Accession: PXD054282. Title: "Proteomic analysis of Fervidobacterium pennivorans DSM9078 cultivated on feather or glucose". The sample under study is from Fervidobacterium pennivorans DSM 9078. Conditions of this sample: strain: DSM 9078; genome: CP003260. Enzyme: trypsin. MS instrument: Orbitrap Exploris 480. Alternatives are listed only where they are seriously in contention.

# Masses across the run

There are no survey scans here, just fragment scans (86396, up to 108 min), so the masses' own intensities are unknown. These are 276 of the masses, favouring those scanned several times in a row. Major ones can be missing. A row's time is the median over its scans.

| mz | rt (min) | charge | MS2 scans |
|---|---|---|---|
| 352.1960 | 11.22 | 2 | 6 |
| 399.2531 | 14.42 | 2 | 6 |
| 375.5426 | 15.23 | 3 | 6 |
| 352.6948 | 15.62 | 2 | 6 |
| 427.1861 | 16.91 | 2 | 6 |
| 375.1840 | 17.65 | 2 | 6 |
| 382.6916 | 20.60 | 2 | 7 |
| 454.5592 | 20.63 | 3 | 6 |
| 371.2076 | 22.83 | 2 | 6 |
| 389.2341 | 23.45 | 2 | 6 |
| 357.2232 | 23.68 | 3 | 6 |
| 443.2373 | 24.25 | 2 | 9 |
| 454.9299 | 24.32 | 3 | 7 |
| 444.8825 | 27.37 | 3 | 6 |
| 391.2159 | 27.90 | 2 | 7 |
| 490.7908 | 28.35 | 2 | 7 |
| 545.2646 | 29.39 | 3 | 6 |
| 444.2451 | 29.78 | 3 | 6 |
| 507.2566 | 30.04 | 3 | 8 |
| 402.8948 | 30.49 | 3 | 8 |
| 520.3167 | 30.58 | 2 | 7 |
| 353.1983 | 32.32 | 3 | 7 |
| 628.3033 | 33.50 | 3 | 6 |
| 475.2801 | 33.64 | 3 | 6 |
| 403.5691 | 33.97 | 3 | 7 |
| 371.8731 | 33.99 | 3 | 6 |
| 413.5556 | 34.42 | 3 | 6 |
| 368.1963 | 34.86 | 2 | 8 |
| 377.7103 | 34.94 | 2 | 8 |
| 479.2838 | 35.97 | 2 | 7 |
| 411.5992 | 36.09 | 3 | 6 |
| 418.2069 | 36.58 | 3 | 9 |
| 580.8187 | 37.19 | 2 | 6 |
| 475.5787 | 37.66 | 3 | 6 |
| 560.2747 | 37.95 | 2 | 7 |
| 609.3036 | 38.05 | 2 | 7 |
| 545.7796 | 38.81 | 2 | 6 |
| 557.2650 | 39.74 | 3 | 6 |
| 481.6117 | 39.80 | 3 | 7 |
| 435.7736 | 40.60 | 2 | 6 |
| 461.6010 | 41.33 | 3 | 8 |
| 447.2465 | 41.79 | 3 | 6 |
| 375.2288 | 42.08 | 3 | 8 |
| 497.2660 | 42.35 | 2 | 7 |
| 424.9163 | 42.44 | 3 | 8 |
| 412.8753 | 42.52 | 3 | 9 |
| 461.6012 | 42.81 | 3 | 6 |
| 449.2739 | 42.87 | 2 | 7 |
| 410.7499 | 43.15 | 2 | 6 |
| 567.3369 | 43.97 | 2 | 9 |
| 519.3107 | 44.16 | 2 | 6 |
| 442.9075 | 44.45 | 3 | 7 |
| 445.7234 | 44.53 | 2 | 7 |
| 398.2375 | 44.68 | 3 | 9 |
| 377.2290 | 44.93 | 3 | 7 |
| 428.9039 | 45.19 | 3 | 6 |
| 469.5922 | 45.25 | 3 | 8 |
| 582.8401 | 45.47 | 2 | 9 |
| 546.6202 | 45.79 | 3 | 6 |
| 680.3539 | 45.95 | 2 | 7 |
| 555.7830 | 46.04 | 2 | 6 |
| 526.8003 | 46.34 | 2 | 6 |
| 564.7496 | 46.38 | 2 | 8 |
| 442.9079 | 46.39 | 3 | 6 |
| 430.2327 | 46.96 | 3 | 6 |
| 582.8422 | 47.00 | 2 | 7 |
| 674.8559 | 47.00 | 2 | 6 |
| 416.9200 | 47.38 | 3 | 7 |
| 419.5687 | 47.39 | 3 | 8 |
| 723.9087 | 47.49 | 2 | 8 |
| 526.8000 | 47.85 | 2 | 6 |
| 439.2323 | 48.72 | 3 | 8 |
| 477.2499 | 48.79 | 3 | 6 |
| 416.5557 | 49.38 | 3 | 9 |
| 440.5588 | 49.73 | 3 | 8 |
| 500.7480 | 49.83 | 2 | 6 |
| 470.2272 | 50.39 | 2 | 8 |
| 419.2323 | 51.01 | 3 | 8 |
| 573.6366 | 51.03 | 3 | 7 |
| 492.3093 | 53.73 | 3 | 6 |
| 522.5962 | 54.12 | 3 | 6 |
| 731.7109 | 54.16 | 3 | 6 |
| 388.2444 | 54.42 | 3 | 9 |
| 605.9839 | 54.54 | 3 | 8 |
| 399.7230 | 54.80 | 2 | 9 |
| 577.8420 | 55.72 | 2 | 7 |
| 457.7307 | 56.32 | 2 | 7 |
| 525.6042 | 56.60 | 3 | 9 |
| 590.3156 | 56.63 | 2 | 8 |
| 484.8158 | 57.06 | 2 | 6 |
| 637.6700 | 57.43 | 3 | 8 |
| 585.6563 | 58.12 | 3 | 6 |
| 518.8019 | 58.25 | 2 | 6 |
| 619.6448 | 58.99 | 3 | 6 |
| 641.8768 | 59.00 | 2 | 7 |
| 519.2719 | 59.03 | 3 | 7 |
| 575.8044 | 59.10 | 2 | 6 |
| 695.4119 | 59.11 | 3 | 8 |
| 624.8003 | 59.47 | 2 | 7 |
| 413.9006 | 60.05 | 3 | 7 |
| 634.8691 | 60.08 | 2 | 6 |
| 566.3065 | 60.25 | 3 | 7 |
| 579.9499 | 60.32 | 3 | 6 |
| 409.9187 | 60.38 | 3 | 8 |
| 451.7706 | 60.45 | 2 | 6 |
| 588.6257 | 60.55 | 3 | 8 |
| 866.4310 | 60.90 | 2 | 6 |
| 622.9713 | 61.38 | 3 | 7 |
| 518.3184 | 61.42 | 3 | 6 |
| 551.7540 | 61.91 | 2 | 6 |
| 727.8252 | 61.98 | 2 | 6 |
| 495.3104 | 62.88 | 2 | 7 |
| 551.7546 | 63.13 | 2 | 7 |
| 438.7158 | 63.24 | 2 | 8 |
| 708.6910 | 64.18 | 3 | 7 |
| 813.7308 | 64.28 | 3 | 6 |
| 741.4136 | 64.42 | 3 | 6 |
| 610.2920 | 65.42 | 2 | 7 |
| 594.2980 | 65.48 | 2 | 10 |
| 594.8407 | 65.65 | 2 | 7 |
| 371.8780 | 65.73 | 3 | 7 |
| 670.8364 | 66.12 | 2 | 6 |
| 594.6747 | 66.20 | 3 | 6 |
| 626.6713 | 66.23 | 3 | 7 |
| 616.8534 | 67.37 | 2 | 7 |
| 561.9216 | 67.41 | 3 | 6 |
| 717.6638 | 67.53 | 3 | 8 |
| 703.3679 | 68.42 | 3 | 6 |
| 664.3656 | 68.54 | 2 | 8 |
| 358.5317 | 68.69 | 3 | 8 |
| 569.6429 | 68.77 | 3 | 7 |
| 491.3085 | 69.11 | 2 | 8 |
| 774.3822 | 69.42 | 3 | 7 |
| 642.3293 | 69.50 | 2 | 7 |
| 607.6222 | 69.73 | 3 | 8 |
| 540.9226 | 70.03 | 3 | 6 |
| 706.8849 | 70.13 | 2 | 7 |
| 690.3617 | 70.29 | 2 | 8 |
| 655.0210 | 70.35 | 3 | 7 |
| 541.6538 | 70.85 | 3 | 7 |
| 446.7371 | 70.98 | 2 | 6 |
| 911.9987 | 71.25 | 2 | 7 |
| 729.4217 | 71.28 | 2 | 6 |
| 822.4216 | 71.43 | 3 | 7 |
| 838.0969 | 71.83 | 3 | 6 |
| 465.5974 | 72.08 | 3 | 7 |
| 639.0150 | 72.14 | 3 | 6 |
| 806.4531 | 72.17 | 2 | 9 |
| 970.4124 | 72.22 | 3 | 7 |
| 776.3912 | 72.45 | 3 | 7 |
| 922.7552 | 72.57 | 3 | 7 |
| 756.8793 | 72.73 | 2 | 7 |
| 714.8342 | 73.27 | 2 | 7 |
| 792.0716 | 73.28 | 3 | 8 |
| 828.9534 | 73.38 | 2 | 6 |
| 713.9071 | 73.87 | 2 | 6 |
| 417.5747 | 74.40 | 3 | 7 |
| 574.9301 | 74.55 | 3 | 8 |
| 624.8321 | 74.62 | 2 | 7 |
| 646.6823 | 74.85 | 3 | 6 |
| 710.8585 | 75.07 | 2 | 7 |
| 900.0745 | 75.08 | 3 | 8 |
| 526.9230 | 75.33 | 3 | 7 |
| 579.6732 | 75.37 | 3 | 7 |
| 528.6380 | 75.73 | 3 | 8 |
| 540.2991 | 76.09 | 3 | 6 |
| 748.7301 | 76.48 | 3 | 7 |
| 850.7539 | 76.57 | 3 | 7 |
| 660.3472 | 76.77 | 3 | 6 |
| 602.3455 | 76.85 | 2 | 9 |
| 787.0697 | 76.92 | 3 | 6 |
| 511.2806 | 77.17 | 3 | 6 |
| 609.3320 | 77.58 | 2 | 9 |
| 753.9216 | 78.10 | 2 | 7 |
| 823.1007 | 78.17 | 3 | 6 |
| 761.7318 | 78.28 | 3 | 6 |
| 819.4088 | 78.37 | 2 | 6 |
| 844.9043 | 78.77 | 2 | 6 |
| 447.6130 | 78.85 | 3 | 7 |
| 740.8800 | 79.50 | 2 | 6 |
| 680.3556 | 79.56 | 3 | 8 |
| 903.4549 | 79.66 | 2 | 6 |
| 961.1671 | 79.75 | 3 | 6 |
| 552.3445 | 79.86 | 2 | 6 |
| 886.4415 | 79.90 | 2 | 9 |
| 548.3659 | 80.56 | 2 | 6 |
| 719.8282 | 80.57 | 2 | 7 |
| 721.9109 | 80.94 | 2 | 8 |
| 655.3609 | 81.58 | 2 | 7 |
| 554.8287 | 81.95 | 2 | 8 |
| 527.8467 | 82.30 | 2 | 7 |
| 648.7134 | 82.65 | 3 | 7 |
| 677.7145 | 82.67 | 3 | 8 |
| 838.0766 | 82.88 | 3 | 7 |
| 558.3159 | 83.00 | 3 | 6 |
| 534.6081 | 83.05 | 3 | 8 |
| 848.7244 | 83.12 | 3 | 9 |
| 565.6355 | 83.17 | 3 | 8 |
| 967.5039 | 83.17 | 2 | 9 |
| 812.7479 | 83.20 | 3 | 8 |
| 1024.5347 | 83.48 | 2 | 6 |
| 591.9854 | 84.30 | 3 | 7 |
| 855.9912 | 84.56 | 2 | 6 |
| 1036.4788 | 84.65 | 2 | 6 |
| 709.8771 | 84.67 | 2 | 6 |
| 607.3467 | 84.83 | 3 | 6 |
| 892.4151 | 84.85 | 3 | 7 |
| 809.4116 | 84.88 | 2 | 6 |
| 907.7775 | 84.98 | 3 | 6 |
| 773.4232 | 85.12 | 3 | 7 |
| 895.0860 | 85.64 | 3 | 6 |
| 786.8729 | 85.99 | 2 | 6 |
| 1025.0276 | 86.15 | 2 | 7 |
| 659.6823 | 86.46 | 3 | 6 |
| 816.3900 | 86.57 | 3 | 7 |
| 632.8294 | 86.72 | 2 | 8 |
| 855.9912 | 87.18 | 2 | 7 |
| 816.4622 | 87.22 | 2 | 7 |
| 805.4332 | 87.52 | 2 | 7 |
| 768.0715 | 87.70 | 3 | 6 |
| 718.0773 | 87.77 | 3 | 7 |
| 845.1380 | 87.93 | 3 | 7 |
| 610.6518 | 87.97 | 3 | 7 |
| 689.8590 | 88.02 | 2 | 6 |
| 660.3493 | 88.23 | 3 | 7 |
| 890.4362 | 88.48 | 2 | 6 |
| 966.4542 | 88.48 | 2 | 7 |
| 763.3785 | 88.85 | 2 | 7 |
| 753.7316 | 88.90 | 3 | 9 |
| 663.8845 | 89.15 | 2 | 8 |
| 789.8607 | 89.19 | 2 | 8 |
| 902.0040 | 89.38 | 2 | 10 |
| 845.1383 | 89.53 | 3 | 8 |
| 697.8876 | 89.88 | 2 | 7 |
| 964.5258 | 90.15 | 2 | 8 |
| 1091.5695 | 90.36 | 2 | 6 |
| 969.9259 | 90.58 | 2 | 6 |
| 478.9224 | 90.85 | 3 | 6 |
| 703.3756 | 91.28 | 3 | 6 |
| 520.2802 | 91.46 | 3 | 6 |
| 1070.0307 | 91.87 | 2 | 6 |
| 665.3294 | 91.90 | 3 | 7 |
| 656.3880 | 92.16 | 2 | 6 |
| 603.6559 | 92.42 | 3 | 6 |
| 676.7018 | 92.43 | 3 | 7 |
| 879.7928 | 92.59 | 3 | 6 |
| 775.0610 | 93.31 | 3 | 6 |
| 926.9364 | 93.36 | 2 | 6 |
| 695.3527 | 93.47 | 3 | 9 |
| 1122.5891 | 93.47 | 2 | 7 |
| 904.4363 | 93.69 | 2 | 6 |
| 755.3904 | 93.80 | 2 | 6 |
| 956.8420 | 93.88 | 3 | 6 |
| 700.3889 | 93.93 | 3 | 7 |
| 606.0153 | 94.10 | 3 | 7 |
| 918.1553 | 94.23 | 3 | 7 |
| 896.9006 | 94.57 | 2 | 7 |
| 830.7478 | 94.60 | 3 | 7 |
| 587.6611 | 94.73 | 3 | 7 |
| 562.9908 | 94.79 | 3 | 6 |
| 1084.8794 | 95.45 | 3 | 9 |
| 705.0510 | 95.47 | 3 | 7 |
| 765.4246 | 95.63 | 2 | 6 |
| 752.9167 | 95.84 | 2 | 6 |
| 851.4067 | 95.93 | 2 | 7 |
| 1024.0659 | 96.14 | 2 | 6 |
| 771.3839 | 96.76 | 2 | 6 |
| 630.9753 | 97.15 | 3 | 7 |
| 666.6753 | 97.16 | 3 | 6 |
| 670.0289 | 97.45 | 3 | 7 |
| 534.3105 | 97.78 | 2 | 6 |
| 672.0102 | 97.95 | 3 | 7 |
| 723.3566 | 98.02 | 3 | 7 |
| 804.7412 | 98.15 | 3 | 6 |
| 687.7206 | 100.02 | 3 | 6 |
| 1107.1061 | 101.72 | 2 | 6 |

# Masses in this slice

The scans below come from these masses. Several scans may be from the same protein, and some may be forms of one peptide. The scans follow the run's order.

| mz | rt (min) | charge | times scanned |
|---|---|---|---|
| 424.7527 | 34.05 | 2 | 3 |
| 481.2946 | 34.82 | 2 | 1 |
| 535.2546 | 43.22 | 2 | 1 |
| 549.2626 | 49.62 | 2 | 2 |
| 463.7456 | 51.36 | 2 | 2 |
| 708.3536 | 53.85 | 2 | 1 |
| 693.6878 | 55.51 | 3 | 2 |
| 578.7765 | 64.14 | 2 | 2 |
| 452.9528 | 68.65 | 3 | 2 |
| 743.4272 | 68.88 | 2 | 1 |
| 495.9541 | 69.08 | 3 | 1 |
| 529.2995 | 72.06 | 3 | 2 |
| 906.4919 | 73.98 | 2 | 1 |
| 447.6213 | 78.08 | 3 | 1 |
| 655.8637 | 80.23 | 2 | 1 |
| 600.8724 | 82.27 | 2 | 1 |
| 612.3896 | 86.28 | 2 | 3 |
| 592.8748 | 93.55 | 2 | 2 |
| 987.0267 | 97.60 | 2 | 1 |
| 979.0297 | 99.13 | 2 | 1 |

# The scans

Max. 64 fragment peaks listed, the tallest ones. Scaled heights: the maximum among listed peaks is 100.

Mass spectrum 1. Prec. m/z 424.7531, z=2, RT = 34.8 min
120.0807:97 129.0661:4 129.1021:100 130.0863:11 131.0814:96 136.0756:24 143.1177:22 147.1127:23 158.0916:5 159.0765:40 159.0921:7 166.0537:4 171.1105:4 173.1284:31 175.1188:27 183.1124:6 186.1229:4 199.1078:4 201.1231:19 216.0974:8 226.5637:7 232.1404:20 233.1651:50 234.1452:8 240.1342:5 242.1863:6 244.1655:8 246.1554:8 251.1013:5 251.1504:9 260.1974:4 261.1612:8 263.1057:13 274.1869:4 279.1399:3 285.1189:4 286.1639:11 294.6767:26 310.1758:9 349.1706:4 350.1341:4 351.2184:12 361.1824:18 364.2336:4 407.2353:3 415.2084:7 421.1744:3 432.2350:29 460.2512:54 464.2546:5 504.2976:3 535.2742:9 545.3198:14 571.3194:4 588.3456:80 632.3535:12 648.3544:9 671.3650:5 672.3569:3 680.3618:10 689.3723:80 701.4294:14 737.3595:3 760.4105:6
Best match: FLKVEGR (0.99)
From: Oligopeptide/dipeptide ABC transporter, ATP-binding protein (Ferpe_0406, H9UAK3)
Ions assigned: y1 (175.1188), y2 (232.1404), y3 (361.1824), y4 (460.2512), y5 (588.3456), y5 2+ (294.6767), y6 (701.4294), y6 2+ (351.2184), b2 (261.1612), y1-NH3 (158.0916), y5-NH3 (571.3194), y5-NH3 2+ (286.1639), a2 (233.1651), imm F (120.0807)

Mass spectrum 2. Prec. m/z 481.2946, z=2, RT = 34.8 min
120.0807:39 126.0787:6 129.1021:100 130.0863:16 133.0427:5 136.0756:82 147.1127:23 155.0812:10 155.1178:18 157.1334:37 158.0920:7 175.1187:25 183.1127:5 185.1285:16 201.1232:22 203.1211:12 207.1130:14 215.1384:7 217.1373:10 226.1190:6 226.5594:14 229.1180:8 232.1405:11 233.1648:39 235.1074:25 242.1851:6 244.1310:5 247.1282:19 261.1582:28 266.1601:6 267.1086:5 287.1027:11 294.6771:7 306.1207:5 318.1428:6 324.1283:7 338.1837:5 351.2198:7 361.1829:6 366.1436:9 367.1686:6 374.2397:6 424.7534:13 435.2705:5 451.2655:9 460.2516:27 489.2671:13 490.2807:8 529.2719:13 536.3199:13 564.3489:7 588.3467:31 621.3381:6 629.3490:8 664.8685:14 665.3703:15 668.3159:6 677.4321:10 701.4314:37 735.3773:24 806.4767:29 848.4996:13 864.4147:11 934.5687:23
Compared with scan 1, the neutral mass is about 113.08 Da heavier. Recurring here: that scan's y1, y2, y3, y4, y5, y5 2+, y6 and y6 2+. Shifted by that mass: that scan's b2 to 374.2397 (b3 here).
Best match: IFLKVEGR (0.99)
From: Oligopeptide/dipeptide ABC transporter, ATP-binding protein (Ferpe_0406, H9UAK3)
Ions assigned: y1 (175.1187), y2 (232.1405), y3 (361.1829), y4 (460.2516), y5 (588.3467), y5 2+ (294.6771), y6 (701.4314), y6 2+ (351.2198), y7 (848.4996), y7 2+ (424.7534), b2 (261.1582), b3 (374.2397), y1-NH3 (158.0920), a2 (233.1648), imm F (120.0807)

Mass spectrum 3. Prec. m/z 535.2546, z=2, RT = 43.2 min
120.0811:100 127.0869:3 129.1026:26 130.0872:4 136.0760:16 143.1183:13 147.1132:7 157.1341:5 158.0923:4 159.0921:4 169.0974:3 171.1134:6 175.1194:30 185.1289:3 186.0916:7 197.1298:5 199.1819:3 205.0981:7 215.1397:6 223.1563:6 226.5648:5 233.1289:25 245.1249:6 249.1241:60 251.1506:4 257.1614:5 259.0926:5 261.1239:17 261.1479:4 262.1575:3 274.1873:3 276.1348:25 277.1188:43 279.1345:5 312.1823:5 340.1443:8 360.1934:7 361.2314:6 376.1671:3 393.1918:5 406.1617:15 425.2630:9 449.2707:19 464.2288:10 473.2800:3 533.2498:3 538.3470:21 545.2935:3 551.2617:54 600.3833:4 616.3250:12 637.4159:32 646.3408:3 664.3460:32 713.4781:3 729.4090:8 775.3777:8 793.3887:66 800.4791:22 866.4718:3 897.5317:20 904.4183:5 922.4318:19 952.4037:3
Best match: FEEISAMSR (0.99)
From: Oligopeptide/dipeptide ABC transporter, ATP-binding protein (Ferpe_0406, H9UAK3)
Ions assigned: y1 (175.1194), y3 (393.1918), y4 (464.2288), y5 (551.2617), y5 2+ (276.1348), y6 (664.3460), y7 (793.3887), y8 (922.4318), b2 (277.1188), b3 (406.1617), y1-NH3 (158.0923), y2-NH3 (245.1249), y3-NH3 (376.1671), y5-H2O (533.2498), y6-H2O (646.3408), y7-H2O (775.3777), y8-H2O (904.4183), a2 (249.1241), internal EE (259.0926), imm F (120.0811)

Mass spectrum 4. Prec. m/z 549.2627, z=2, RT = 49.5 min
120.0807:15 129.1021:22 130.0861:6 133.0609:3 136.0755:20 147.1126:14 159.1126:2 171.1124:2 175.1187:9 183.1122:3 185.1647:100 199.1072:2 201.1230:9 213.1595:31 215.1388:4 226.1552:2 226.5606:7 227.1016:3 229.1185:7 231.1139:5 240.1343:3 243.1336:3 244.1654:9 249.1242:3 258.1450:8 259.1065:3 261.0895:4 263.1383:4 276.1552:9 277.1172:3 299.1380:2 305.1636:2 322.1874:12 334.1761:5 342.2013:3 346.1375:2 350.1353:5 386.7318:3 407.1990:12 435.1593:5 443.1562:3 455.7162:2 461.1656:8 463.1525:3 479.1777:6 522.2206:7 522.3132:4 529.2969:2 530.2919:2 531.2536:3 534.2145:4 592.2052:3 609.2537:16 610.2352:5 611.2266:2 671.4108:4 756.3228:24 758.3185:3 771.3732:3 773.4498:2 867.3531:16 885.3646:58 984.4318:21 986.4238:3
Best match: IVEFSDMEK (0.99)
From: Oligopeptide/dipeptide ABC transporter, ATP-binding protein (Ferpe_0406, H9UAK3)
Ions assigned: y1 (147.1126), y2 (276.1552), y3 (407.1990), y4 (522.2206), y5 (609.2537), y6 (756.3228), y7 (885.3646), y8 (984.4318), b2 (213.1595), b3 (342.2013), y1-H2O (129.1021), y1-NH3 (130.0861), y2-H2O (258.1450), y7-H2O (867.3531), a2 (185.1647), internal VE-CO (201.1230), internal VE (229.1185), internal EF-CO (249.1242), internal EF-H2O (259.1065), internal ME (261.0895), internal EF (277.1172), internal FSD (350.1353), internal EFSD (479.1777), imm F (120.0807)

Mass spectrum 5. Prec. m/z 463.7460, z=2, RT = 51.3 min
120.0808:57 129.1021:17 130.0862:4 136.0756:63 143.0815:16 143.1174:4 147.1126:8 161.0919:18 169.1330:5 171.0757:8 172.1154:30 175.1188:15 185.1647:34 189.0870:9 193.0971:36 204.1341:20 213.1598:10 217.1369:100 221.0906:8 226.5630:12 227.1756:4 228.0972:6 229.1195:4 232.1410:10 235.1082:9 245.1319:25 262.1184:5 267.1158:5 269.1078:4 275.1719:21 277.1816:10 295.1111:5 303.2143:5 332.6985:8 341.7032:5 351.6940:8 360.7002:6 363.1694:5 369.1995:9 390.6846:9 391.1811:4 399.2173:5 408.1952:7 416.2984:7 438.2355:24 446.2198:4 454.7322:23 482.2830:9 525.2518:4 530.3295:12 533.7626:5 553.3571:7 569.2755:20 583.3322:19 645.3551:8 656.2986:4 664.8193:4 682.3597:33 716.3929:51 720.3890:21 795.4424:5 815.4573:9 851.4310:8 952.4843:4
Best match: MIIMYAGK (0.99)
From: Oligopeptide/dipeptide ABC transporter, ATP-binding protein (Ferpe_0406, H9UAK3)
Ions assigned: y1 (147.1126), y2 (204.1341), y3 (275.1719), y4 (438.2355), y5 (569.2755), y6 (682.3597), y7 (795.4424), b2 (245.1319), y1-H2O (129.1021), y1-NH3 (130.0862), a2 (217.1369), internal IMY (408.1952), imm Y (136.0756)

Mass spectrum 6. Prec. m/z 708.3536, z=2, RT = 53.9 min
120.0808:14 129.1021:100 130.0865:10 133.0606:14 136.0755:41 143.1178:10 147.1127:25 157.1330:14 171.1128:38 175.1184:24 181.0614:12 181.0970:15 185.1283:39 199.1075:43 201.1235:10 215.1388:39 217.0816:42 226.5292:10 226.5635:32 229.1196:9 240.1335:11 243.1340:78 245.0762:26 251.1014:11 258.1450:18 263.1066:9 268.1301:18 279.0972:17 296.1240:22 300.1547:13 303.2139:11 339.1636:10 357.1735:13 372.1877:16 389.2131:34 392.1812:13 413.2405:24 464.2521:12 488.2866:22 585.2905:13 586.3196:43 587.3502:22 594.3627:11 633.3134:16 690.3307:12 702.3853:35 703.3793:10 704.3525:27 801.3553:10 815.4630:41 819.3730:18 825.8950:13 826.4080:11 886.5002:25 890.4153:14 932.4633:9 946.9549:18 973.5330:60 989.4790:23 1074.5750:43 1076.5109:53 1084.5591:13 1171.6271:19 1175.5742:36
Best match: DEPTSALDVVNQK (0.99)
From: Oligopeptide/dipeptide ABC transporter, ATP-binding protein (Ferpe_0406, H9UAK3)
Ions assigned: y1 (147.1127), y3 (389.2131), y4 (488.2866), y5 (587.3502), y6 (702.3853), y7 (815.4630), y8 (886.5002), y9 (973.5330), y10 (1074.5750), y11 (1171.6271), y11 2+ (586.3196), b2 (245.0762), y1-H2O (129.1021), y1-NH3 (130.0865), y2-NH3 (258.1450), y3-NH3 (372.1877), a2 (217.0816), internal ALD (300.1547), internal PTSALD (585.2905)

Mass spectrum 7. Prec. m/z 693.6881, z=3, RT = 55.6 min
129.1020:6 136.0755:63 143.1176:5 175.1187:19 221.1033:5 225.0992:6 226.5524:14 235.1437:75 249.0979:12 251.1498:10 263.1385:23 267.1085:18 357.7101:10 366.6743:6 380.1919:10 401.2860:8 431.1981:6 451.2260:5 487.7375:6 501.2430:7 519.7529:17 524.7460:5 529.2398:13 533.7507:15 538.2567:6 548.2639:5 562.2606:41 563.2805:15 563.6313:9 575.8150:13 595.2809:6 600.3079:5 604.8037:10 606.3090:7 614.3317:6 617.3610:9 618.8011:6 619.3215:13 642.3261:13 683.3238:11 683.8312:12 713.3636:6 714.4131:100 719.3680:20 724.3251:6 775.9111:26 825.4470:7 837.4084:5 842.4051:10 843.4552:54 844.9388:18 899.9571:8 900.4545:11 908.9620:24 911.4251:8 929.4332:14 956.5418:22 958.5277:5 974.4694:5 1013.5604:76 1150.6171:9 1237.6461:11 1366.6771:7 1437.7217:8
Best match: YVEHLAESHGIEPSELLR (0.99)
From: Oligopeptide/dipeptide ABC transporter, ATP-binding protein (Ferpe_0406, H9UAK3)
Ions assigned: y1 (175.1187), y3 (401.2860), y5 (617.3610), y6 (714.4131), y6 2+ (357.7101), y7 (843.4552), y8 (956.5418), y9 (1013.5604), y10 (1150.6171), y10 2+ (575.8150), y11 (1237.6461), y13 (1437.7217), y13 2+ (719.3680), y14 2+ (775.9111), y16 2+ (908.9620), y16 3+ (606.3090), b2 (263.1385), b4 (529.2398), b5 (642.3261), b6 (713.3636), b7 (842.4051), b8 (929.4332), b9 2+ (533.7507), b10 2+ (562.2606), b11 2+ (618.8011), b12 2+ (683.3238), y7-H2O (825.4470), y16-H2O 2+ (899.9571), y16-NH3 2+ (900.4545), b8-H2O (911.4251), b9-H2O 2+ (524.7460), a2 (235.1437), a4 (501.2430), a5 (614.3317), internal SH (225.0992), internal EH-H2O (249.0979), internal HL (251.1498), internal EH (267.1085), internal EHL (380.1919), internal EHLA (451.2260), imm Y (136.0755), b12 2+ isotope (683.8312)

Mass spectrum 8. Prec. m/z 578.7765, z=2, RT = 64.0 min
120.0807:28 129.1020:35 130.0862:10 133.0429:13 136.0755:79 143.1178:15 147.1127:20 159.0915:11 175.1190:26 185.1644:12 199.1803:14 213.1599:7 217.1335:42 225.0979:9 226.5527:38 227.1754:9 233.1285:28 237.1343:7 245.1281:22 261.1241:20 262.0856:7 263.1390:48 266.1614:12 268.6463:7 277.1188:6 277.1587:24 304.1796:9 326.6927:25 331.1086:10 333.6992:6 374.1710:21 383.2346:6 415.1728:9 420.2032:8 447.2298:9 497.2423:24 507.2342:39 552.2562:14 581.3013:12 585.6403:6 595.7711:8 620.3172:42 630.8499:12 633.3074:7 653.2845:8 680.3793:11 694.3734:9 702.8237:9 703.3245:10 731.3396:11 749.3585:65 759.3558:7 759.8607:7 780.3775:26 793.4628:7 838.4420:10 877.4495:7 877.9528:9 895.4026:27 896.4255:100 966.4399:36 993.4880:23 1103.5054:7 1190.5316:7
Best match: YPFELSGGMR (0.99)
From: Oligopeptide/dipeptide ABC transporter, ATP-binding protein (Ferpe_0406, H9UAK3)
Ions assigned: y1 (175.1190), y4 (420.2032), y5 (507.2342), y6 (620.3172), y7 (749.3585), y8 (896.4255), y9 (993.4880), y9 2+ (497.2423), b2 (261.1241), y7-H2O (731.3396), a2 (233.1285), internal PF-CO (217.1335), internal PF (245.1281), internal FE (277.1188), internal PFE (374.1710), imm F (120.0807), imm Y (136.0755)

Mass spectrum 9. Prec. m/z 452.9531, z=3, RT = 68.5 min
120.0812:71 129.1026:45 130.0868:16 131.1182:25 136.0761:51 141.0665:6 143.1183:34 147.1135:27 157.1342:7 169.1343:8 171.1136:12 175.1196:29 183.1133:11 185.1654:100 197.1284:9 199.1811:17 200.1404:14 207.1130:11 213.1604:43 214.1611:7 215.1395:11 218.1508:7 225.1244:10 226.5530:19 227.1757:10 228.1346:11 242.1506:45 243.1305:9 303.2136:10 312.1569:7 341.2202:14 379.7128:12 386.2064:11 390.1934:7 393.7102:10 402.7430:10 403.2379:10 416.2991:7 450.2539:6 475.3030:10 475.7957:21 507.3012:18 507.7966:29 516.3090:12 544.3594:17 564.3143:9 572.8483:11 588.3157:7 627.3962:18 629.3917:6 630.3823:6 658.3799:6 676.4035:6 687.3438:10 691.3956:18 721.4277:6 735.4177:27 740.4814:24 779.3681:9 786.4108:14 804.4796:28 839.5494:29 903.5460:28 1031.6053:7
Best match: VLLQVLM(ox)QLKR (0.99)
From: Oligopeptide/dipeptide ABC transporter, ATP-binding protein (Ferpe_0406, H9UAK3)
Ions assigned: y1 (175.1196), y2 (303.2136), y3 (416.2991), y4 (544.3594), y5 (691.3956), y6 (804.4796), y6 2+ (402.7430), y7 (903.5460), y8 (1031.6053), y8 2+ (516.3090), y9 2+ (572.8483), y10 2+ (629.3917), b2 (213.1604), y3-NH3 2+ (200.1404), y5-CH4SO (627.3962), y6-CH4SO (740.4814), y7-CH4SO (839.5494), y8-NH3 2+ (507.7966), a2 (185.1654), internal LQV (341.2202), b2 isotope (214.1611)

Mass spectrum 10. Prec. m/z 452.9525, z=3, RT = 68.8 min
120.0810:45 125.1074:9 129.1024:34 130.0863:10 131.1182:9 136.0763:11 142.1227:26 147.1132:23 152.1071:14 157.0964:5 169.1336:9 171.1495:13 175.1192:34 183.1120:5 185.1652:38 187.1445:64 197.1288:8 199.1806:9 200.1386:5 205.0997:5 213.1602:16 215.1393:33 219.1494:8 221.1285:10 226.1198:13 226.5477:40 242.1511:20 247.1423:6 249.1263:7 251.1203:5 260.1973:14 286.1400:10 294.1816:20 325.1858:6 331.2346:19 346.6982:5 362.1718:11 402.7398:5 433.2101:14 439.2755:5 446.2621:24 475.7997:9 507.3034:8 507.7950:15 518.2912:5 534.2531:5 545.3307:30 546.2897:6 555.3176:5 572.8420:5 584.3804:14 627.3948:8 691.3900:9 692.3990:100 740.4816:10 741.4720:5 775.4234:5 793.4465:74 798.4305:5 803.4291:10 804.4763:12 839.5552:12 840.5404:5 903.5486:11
The same precursor as scan 9 and at about the same time. Recurring here: scan 9's b2, y1, y5, y6, y6 2+, y7 and y9 2+.
Best match: VLLQVLM(ox)QLKR (0.90)
From: Oligopeptide/dipeptide ABC transporter, ATP-binding protein (Ferpe_0406, H9UAK3)
Ions assigned: y1 (175.1192), y5 (691.3900), y6 (804.4763), y6 2+ (402.7398), y7 (903.5486), y9 2+ (572.8420), b2 (213.1602), y3-NH3 2+ (200.1386), y5-CH4SO (627.3948), y6-CH4SO (740.4816), y8-NH3 2+ (507.7950), a2 (185.1652)

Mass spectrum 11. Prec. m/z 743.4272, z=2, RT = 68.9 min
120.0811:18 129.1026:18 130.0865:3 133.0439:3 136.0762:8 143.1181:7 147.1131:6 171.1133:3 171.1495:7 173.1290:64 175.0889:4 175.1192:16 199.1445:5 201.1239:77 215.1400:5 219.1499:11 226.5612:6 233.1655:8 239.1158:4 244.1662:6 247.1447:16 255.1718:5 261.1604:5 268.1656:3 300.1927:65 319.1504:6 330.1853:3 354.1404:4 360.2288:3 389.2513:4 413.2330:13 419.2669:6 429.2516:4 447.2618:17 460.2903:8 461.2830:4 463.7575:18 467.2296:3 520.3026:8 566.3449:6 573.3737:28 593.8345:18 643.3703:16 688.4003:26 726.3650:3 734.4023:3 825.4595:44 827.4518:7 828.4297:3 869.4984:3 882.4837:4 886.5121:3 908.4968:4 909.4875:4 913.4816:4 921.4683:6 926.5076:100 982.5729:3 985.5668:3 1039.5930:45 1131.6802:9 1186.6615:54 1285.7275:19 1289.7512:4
Best match: SIVFITHDIATIR (0.99)
From: Oligopeptide/dipeptide ABC transporter, ATP-binding protein (Ferpe_0406, H9UAK3)
Ions assigned: y1 (175.1192), y3 (389.2513), y4 (460.2903), y5 (573.3737), y6 (688.4003), y7 (825.4595), y7 2+ (413.2330), y8 (926.5076), y8 2+ (463.7575), y9 (1039.5930), y9 2+ (520.3026), y10 (1186.6615), y10 2+ (593.8345), y11 (1285.7275), y11 2+ (643.3703), b2 (201.1239), b3 (300.1927), b4 (447.2618), b8 (913.4816), y8-H2O (908.4968), y8-NH3 (909.4875), b4-H2O (429.2516), a2 (173.1290), a4 (419.2669), internal IT (215.1400), internal VF-CO (219.1499), internal FI-CO (233.1655), internal TH (239.1158), internal VF (247.1447), internal FI (261.1604), internal THD (354.1404), internal IVF (360.2288), internal ITHD (467.2296), imm F (120.0811)

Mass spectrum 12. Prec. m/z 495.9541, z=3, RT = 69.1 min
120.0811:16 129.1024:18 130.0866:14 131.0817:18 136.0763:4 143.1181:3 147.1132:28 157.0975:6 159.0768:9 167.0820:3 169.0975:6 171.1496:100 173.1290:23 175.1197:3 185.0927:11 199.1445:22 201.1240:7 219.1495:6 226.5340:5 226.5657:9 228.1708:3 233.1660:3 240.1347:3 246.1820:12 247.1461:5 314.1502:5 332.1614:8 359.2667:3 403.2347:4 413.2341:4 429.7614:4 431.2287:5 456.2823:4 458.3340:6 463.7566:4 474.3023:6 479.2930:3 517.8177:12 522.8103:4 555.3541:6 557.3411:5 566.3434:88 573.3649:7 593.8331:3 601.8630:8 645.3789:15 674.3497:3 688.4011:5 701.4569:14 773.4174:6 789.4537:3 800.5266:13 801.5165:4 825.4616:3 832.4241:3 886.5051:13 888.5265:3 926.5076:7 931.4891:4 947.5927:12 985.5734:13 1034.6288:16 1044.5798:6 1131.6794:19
Same neutral mass as scan 11, in a different charge state and at about the same time. Recurring here: that scan's b2, y1, y6, y7, y7 2+, y8, y8 2+ and y10 2+.
Best match: SIVFITHDIATIR (0.90)
From: Oligopeptide/dipeptide ABC transporter, ATP-binding protein (Ferpe_0406, H9UAK3)
Ions assigned: y1 (175.1197), y6 (688.4011), y7 (825.4616), y7 2+ (413.2341), y8 (926.5076), y8 2+ (463.7566), y10 2+ (593.8331), b2 (201.1240), a2 (173.1290), imm F (120.0811)
Apparently also in the isolation window: VVSAPSFVKDVLVK (3+), giving y1 (147.1132), b2 (199.1445), y2 (246.1820), y3 (359.2667), y4 (458.3340), y5 (573.3649), y6 (701.4569), y7 (800.5266), y8 (947.5927), y9 (1034.6288), y10 (1131.6794)

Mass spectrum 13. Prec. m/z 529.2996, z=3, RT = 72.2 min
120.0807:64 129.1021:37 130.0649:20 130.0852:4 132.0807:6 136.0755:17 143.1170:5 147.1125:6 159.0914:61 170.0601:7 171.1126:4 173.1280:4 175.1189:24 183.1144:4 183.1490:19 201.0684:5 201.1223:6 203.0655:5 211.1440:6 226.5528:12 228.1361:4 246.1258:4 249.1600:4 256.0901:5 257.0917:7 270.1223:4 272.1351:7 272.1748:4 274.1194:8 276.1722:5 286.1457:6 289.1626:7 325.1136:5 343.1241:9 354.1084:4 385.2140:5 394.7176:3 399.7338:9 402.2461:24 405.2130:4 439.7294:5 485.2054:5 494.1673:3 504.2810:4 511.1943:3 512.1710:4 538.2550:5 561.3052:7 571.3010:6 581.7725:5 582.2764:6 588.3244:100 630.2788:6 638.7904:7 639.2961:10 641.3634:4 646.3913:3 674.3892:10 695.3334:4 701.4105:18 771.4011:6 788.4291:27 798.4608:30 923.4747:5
Best match: FKEVGLNPLWLNR (0.99)
From: Oligopeptide/dipeptide ABC transporter, ATP-binding protein (Ferpe_0406, H9UAK3)
Ions assigned: y1 (175.1189), y2 (289.1626), y3 (402.2461), y4 (588.3244), y5 (701.4105), y6 (798.4608), y6 2+ (399.7338), b2 (276.1722), b3 (405.2130), b4 (504.2810), b5 (561.3052), b6 (674.3892), b7 (788.4291), b7 2+ (394.7176), y2-NH3 (272.1351), y4-NH3 (571.3010), b7-NH3 (771.4011), a6 (646.3913), internal GL-CO (143.1170), internal GL (171.1126), internal PL-CO (183.1490), internal PL (211.1440), internal LN (228.1361), imm F (120.0807), imm W (159.0914)

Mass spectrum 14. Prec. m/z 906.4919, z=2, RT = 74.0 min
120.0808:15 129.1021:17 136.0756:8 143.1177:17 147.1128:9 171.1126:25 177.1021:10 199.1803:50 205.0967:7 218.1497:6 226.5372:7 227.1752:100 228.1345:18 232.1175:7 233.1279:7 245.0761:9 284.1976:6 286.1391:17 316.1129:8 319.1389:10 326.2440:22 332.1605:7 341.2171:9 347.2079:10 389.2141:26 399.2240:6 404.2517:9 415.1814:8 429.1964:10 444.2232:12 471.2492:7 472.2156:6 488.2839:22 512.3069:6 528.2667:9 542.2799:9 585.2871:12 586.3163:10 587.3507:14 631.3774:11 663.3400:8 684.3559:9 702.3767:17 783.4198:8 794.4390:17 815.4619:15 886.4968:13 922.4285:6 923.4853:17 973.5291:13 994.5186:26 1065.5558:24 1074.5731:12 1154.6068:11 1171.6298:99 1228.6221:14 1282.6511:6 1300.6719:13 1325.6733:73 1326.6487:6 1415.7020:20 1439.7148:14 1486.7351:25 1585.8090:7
Compared with scan 6, the neutral mass is about 396.28 Da heavier. The peaks in common include scan 6's y5, y6, y7, y8, y9, y10, y11 and y11 2+.
Best match: LLVADEPTSALDVVNQK (0.99)
From: Oligopeptide/dipeptide ABC transporter, ATP-binding protein (Ferpe_0406, H9UAK3)
Ions assigned: y1 (147.1128), y3 (389.2141), y4 (488.2839), y5 (587.3507), y6 (702.3767), y7 (815.4619), y8 (886.4968), y9 (973.5291), y10 (1074.5731), y11 (1171.6298), y11 2+ (586.3163), y12 (1300.6719), y13 (1415.7020), y14 (1486.7351), y15 (1585.8090), b2 (227.1752), b3 (326.2440), b5 (512.3069), y1-H2O (129.1021), y11-NH3 (1154.6068), y12-H2O (1282.6511), a2 (199.1803), internal DE (245.0761), internal LVA (284.1976), internal VAD (286.1391), internal ADE (316.1129), internal LVAD (399.2240), internal VADE (415.1814), internal PTSALD (585.2871)
Apparently also in the isolation window: AVGFNPYAAEYGGISVAK (2+), giving b2 (171.1126), y2 (218.1497), b3 (228.1345), y4 (404.2517), y7 (631.3774), y8 (794.4390), y9 (923.4853), y10 (994.5186), y11 (1065.5558), y12 (1228.6221), y13 (1325.6733), y14 (1439.7148)

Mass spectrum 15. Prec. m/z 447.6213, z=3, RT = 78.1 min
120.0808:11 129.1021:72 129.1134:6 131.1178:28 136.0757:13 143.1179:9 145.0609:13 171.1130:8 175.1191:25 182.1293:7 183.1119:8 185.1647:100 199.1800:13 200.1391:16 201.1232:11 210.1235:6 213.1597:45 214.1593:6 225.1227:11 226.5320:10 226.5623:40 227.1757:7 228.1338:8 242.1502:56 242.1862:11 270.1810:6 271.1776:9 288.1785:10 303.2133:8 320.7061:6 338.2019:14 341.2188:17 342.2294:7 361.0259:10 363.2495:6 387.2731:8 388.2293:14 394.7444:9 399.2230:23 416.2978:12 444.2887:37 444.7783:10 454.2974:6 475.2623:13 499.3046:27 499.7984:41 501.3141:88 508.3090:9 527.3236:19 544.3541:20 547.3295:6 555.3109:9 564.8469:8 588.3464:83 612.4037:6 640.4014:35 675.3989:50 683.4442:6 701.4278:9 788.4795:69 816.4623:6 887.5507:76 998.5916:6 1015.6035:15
Compared with scan 10, the neutral mass is about 15.99 Da lighter. Shared peaks include scan 10's b2 and y1. Shifted by that mass, divided by the ion's charge: that scan's y5 to 675.3989, y6 to 788.4795, y6 2+ to 394.7444, y7 to 887.5507, y9 2+ to 564.8469.
Best match: VLLQVLMQLKR (0.99)
From: Oligopeptide/dipeptide ABC transporter, ATP-binding protein (Ferpe_0406, H9UAK3)
Ions assigned: y1 (175.1191), y2 (303.2133), y3 (416.2978), y4 (544.3541), y5 (675.3989), y5 2+ (338.2019), y6 (788.4795), y6 2+ (394.7444), y7 (887.5507), y8 (1015.6035), y8 2+ (508.3090), y9 2+ (564.8469), b2 (213.1597), b4 (454.2974), y3-NH3 2+ (200.1391), y4-NH3 (527.3236), y8-NH3 (998.5916), y8-NH3 2+ (499.7984), a2 (185.1647), internal LL-CO (199.1800), internal LL (227.1757), internal QV (228.1338), internal LQ (242.1502), internal LK (242.1862), internal LQV (341.2188), imm R (129.1134)

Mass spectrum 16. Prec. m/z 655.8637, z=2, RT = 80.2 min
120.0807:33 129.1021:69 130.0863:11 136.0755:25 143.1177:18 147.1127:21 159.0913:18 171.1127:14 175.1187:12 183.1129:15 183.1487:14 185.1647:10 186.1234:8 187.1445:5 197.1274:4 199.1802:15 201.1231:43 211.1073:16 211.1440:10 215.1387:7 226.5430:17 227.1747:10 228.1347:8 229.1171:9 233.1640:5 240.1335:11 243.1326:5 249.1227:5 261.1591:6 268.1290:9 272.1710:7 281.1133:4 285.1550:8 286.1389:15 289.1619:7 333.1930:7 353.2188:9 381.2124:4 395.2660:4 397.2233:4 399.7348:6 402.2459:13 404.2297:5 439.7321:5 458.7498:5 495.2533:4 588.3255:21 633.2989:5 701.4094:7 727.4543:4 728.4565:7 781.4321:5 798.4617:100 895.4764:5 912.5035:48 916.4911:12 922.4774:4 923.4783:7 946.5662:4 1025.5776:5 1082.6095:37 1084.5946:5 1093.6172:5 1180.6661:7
Relative to scan 13, the neutral mass is about 275.16 Da lighter. Shared peaks include that scan's y1, y2, y3, y4, y5, y6 and y6 2+. Moved by the same mass: scan 13's b4 to 229.1171 (b2 here), b5 to 286.1389 (b3 here).
Best match: EVGLNPLWLNR (0.99)
From: Oligopeptide/dipeptide ABC transporter, ATP-binding protein (Ferpe_0406, H9UAK3)
Ions assigned: y1 (175.1187), y2 (289.1619), y3 (402.2459), y4 (588.3255), y5 (701.4094), y6 (798.4617), y6 2+ (399.7348), y7 (912.5035), y9 (1082.6095), b2 (229.1171), b3 (286.1389), y6-NH3 (781.4321), y7-NH3 (895.4764), b2-H2O (211.1073), b3-H2O (268.1290), b4-H2O (381.2124), b5-H2O (495.2533), a2 (201.1231), internal GL-CO (143.1177), internal GL (171.1127), internal PL-CO (183.1487), internal PL (211.1440), internal LN (228.1347), internal GLN (285.1550), internal PLW (397.2233), imm W (159.0913)

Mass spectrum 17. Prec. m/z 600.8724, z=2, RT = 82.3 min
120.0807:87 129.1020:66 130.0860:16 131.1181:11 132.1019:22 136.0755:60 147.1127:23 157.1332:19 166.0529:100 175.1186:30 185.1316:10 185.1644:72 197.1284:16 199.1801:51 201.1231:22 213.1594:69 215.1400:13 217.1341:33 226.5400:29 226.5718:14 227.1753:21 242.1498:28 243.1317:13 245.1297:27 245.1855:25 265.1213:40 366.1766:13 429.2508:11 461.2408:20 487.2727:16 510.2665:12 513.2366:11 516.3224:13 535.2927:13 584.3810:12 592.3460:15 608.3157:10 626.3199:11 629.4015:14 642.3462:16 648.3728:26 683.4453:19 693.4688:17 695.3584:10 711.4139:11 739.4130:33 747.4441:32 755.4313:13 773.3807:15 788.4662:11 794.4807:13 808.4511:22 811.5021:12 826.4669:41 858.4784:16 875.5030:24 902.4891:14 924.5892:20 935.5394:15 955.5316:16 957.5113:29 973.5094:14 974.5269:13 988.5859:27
Relative to scan 10, this peptide measures about 156.11 Da lighter. The peaks in common include scan 10's b2. Shifted by that mass: scan 10's y5 to 535.2927 (y4 here), y6 to 648.3728 (y5 here), y7 to 747.4441 (y6 here).
Best match: VLLQVLM(ox)QLK (0.99)
From: Oligopeptide/dipeptide ABC transporter, ATP-binding protein (Ferpe_0406, H9UAK3)
Ions assigned: y1 (147.1127), y4 (535.2927), y5 (648.3728), y6 (747.4441), y7 (875.5030), y8 (988.5859), b2 (213.1594), y1-H2O (129.1020), y1-NH3 (130.0860), y5-CH4SO (584.3810), y6-CH4SO (683.4453), y7-CH4SO (811.5021), y7-NH3 (858.4784), y8-CH4SO (924.5892), a2 (185.1644)

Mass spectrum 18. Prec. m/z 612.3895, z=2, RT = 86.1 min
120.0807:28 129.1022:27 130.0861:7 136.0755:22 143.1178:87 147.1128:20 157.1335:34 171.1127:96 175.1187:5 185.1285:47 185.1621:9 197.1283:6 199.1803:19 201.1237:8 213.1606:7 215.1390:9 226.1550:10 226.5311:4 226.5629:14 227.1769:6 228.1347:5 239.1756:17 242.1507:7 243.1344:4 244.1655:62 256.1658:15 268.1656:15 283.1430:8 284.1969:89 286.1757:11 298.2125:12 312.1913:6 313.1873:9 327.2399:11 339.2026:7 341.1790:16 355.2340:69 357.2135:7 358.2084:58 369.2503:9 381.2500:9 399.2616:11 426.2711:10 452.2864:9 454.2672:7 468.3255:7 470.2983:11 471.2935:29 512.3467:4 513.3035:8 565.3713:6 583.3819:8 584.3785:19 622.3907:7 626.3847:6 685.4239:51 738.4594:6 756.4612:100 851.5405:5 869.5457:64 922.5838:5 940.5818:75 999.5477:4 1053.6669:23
Best match: AVIAIATLLNPK (0.99)
From: Oligopeptide/dipeptide ABC transporter, ATP-binding protein (Ferpe_0406, H9UAK3)
Ions assigned: y1 (147.1128), y2 (244.1655), y3 (358.2084), y4 (471.2935), y5 (584.3785), y6 (685.4239), y7 (756.4612), y8 (869.5457), y9 (940.5818), y10 (1053.6669), b2 (171.1127), b3 (284.1969), b4 (355.2340), y1-H2O (129.1022), y1-NH3 (130.0861), y2-H2O (226.1550), y3-NH3 (341.1790), y4-NH3 (454.2672), y8-H2O (851.5405), y8-H2O 2+ (426.2711), b7-H2O (622.3907), a2 (143.1178), a4 (327.2399), internal IA-CO (157.1335), internal IA (185.1285), internal TL-H2O (197.1283), internal LL-CO (199.1803), internal VI (213.1606), internal TL (215.1390), internal LL (227.1769), internal LN (228.1347), internal AIA (256.1658), internal IAT-H2O (268.1656), internal IAT (286.1757), internal IAI (298.2125), internal AIAT (357.2135), internal IAIA (369.2503), internal IATL (399.2616)

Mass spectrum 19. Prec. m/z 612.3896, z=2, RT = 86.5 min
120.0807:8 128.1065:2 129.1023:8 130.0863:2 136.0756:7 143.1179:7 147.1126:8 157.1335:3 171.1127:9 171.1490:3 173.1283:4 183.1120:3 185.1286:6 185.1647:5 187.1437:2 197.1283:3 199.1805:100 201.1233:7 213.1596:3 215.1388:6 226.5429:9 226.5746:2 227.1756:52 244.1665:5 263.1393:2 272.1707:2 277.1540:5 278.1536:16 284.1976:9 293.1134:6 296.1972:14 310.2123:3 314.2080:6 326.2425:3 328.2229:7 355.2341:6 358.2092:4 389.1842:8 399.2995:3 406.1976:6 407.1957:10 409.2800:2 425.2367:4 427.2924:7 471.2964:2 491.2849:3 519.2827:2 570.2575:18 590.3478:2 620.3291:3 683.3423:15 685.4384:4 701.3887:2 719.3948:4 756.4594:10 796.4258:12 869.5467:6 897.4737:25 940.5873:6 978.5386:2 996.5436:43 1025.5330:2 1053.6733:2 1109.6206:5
The same precursor as scan 18 and at about the same time. The peaks in common include scan 18's y1, y2, y3, y4, y7, y8, y9 and y10.
Best match: AVIAIATLLNPK (0.90)
From: Oligopeptide/dipeptide ABC transporter, ATP-binding protein (Ferpe_0406, H9UAK3)
Ions assigned: y1 (147.1126), y2 (244.1665), y3 (358.2092), y4 (471.2964), y7 (756.4594), y8 (869.5467), y9 (940.5873), y10 (1053.6733), b2 (171.1127), b3 (284.1976), b4 (355.2341), y1-H2O (129.1023), y1-NH3 (130.0863), a2 (143.1179)
Apparently also in the isolation window: IIVTLLYEMK (2+), giving b2 (227.1756), y2 (278.1536), b3 (326.2425), y3 (407.1957), b4 (427.2924), y4 (570.2575), y5 (683.3423), y6 (796.4258), y7 (897.4737), y8 (996.5436)

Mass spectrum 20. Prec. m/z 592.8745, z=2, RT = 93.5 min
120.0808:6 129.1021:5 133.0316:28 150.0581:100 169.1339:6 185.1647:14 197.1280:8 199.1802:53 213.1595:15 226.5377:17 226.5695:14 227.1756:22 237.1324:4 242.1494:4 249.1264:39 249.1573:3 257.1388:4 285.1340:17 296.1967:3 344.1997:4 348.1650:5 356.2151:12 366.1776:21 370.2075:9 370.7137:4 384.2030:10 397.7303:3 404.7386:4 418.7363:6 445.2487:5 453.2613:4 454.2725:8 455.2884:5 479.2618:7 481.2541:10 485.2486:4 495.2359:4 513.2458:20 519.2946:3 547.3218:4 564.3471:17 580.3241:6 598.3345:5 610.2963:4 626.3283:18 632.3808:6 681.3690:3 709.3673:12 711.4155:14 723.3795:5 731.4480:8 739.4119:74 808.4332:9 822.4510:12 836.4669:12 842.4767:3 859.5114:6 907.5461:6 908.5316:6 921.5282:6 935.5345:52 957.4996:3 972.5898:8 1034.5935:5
Relative to scan 17, this peptide measures about 16.00 Da lighter. Recurring here: scan 17's b2. Shifted by that mass: scan 17's y4 to 519.2946, y5 to 632.3808, y6 to 731.4480, y7 to 859.5114, y8 to 972.5898.
Best match: VLLQVLMQLK (0.90)
From: Oligopeptide/dipeptide ABC transporter, ATP-binding protein (Ferpe_0406, H9UAK3)
Ions assigned: y4 (519.2946), y5 (632.3808), y6 (731.4480), y7 (859.5114), y8 (972.5898), b2 (213.1595), y1-H2O (129.1021), y7-NH3 (842.4767), b8-H2O (907.5461), b8-NH3 (908.5316), a2 (185.1647)

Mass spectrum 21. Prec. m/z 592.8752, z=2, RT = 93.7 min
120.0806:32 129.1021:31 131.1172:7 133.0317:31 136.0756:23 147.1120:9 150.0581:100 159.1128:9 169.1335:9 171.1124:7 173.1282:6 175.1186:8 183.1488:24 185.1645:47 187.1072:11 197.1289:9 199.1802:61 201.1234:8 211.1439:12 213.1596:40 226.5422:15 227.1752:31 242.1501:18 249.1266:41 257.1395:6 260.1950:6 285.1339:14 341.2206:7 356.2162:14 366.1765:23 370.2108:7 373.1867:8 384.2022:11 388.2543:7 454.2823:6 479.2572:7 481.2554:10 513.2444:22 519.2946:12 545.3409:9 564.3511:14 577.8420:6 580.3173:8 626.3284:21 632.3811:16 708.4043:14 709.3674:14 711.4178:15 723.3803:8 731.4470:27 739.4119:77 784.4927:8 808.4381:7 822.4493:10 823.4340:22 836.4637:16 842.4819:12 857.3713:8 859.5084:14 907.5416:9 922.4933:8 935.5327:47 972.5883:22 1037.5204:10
Same precursor as scan 20 and at about the same time. The peaks in common include scan 20's b2, y4, y5, y6, y7 and y8.
Best match: VLLQVLMQLK (0.99)
From: Oligopeptide/dipeptide ABC transporter, ATP-binding protein (Ferpe_0406, H9UAK3)
Ions assigned: y1 (147.1120), y2 (260.1950), y3 (388.2543), y4 (519.2946), y5 (632.3811), y6 (731.4470), y7 (859.5084), y8 (972.5883), b2 (213.1596), y1-H2O (129.1021), y7-NH3 (842.4819), b8-H2O (907.5416), a2 (185.1645)

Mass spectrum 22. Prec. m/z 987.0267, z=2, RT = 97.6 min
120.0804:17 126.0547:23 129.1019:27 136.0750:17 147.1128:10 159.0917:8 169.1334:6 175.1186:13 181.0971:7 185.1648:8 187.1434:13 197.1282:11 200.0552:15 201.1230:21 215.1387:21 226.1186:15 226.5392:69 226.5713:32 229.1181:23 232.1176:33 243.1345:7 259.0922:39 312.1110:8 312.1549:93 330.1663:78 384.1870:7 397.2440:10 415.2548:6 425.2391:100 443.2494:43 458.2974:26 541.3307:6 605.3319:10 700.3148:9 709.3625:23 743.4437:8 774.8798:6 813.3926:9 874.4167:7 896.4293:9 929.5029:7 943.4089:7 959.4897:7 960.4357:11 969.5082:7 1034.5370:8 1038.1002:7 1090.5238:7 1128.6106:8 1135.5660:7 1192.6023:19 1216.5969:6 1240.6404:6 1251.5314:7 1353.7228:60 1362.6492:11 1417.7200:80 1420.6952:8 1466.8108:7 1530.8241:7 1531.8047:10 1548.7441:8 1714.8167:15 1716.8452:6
Best match: DITIIPQSAMNALM(ox)PTLK (0.50); alternatively DITIIPQSAMNALM(ox)PTIK (0.50)
From: Oligopeptide/dipeptide ABC transporter, ATP-binding protein (Ferpe_0406, H9UAK3)
Ions assigned for the first candidate: y1 (147.1128), y4 (458.2974), y5 (605.3319), y9 (1034.5370), y11 (1192.6023), y13 (1417.7200), y13 2+ (709.3625), b2 (229.1181), b3 (330.1663), b4 (443.2494), y1-H2O (129.1019), y5-CH4SO (541.3307), y11-CH4SO (1128.6106), y13-CH4SO (1353.7228), y14-CH4SO (1466.8108), b3-H2O (312.1549), b4-H2O (425.2391), a2 (201.1230), a4 (415.2548), internal IT-CO (187.1434), internal IT-H2O (197.1282), internal IT (215.1387), internal PQ (226.1186), internal PQSA (384.1870)

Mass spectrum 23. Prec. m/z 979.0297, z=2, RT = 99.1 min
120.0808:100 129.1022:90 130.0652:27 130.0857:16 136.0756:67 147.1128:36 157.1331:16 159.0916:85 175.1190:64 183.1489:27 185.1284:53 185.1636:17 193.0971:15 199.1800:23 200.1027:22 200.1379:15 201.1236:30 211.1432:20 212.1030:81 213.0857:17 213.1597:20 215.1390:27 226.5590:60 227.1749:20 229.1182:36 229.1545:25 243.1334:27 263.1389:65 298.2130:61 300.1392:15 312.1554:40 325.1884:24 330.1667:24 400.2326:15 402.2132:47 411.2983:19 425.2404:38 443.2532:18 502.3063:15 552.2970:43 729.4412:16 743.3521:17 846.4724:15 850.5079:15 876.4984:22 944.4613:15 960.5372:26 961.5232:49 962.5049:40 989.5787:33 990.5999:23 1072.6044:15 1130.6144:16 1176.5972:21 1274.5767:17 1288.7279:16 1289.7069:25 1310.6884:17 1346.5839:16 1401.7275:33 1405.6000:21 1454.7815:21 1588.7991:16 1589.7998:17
Best match: DITIIPQSAMNALMPTLK (0.45); alternatively DITIIPQSAMNALMPTIK (0.45)
From: Oligopeptide/dipeptide ABC transporter, ATP-binding protein (Ferpe_0406, H9UAK3)
Ions assigned for the first candidate: y1 (147.1128), y13 (1401.7275), b2 (229.1182), b3 (330.1667), b4 (443.2532), y1-H2O (129.1022), y1-NH3 (130.0857), b3-H2O (312.1554), b4-H2O (425.2404), a2 (201.1236)

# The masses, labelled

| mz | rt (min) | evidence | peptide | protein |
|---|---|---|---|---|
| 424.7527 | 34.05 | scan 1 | FLKVEGR | Oligopeptide/dipeptide ABC transporter, ATP-binding protein (H9UAK3) |
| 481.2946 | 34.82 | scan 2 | IFLKVEGR | Oligopeptide/dipeptide ABC transporter, ATP-binding protein (H9UAK3) |
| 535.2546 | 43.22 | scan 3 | FEEISAMSR | Oligopeptide/dipeptide ABC transporter, ATP-binding protein (H9UAK3) |
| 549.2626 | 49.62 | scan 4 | IVEFSDMEK | Oligopeptide/dipeptide ABC transporter, ATP-binding protein (H9UAK3) |
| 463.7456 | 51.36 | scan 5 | MIIMYAGK | Oligopeptide/dipeptide ABC transporter, ATP-binding protein (H9UAK3) |
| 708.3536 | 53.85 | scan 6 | DEPTSALDVVNQK | Oligopeptide/dipeptide ABC transporter, ATP-binding protein (H9UAK3) |
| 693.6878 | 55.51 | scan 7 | YVEHLAESHGIEPSELLR | Oligopeptide/dipeptide ABC transporter, ATP-binding protein (H9UAK3) |
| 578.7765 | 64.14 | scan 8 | YPFELSGGMR | Oligopeptide/dipeptide ABC transporter, ATP-binding protein (H9UAK3) |
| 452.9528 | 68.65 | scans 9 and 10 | VLLQVLM(ox)QLKR | Oligopeptide/dipeptide ABC transporter, ATP-binding protein (H9UAK3) |
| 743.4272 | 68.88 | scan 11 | SIVFITHDIATIR | Oligopeptide/dipeptide ABC transporter, ATP-binding protein (H9UAK3) |
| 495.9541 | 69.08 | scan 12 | SIVFITHDIATIR | Oligopeptide/dipeptide ABC transporter, ATP-binding protein (H9UAK3) |
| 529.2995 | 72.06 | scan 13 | FKEVGLNPLWLNR | Oligopeptide/dipeptide ABC transporter, ATP-binding protein (H9UAK3) |
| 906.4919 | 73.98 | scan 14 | LLVADEPTSALDVVNQK | Oligopeptide/dipeptide ABC transporter, ATP-binding protein (H9UAK3) |
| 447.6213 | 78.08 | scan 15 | VLLQVLMQLKR | Oligopeptide/dipeptide ABC transporter, ATP-binding protein (H9UAK3) |
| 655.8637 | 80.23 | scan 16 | EVGLNPLWLNR | Oligopeptide/dipeptide ABC transporter, ATP-binding protein (H9UAK3) |
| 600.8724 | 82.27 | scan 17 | VLLQVLM(ox)QLK | Oligopeptide/dipeptide ABC transporter, ATP-binding protein (H9UAK3) |
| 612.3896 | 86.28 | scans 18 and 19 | AVIAIATLLNPK | Oligopeptide/dipeptide ABC transporter, ATP-binding protein (H9UAK3) |
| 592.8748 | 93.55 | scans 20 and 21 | VLLQVLMQLK | Oligopeptide/dipeptide ABC transporter, ATP-binding protein (H9UAK3) |
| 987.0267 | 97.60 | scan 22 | DITIIPQSAMNALM(ox)PTLK (I or L uncertain) | Oligopeptide/dipeptide ABC transporter, ATP-binding protein (H9UAK3) |
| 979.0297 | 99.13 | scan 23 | DITIIPQSAMNALMPTLK (I or L uncertain) | Oligopeptide/dipeptide ABC transporter, ATP-binding protein (H9UAK3) |

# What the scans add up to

- Scans 1, 2, 3, 4, 5, 6, 7, 8, 9, 10, 11, 12, 13, 14, 15, 16, 17, 18, 19, 20, 21, 22 and 23: 16 peptides of Oligopeptide/dipeptide ABC transporter, ATP-binding protein (Ferpe_0406, H9UAK3). These scans cover residues 70-86, 97-114, 118-135, 141-163, 166-205, 211-223 and 229-245 of its 331 residues.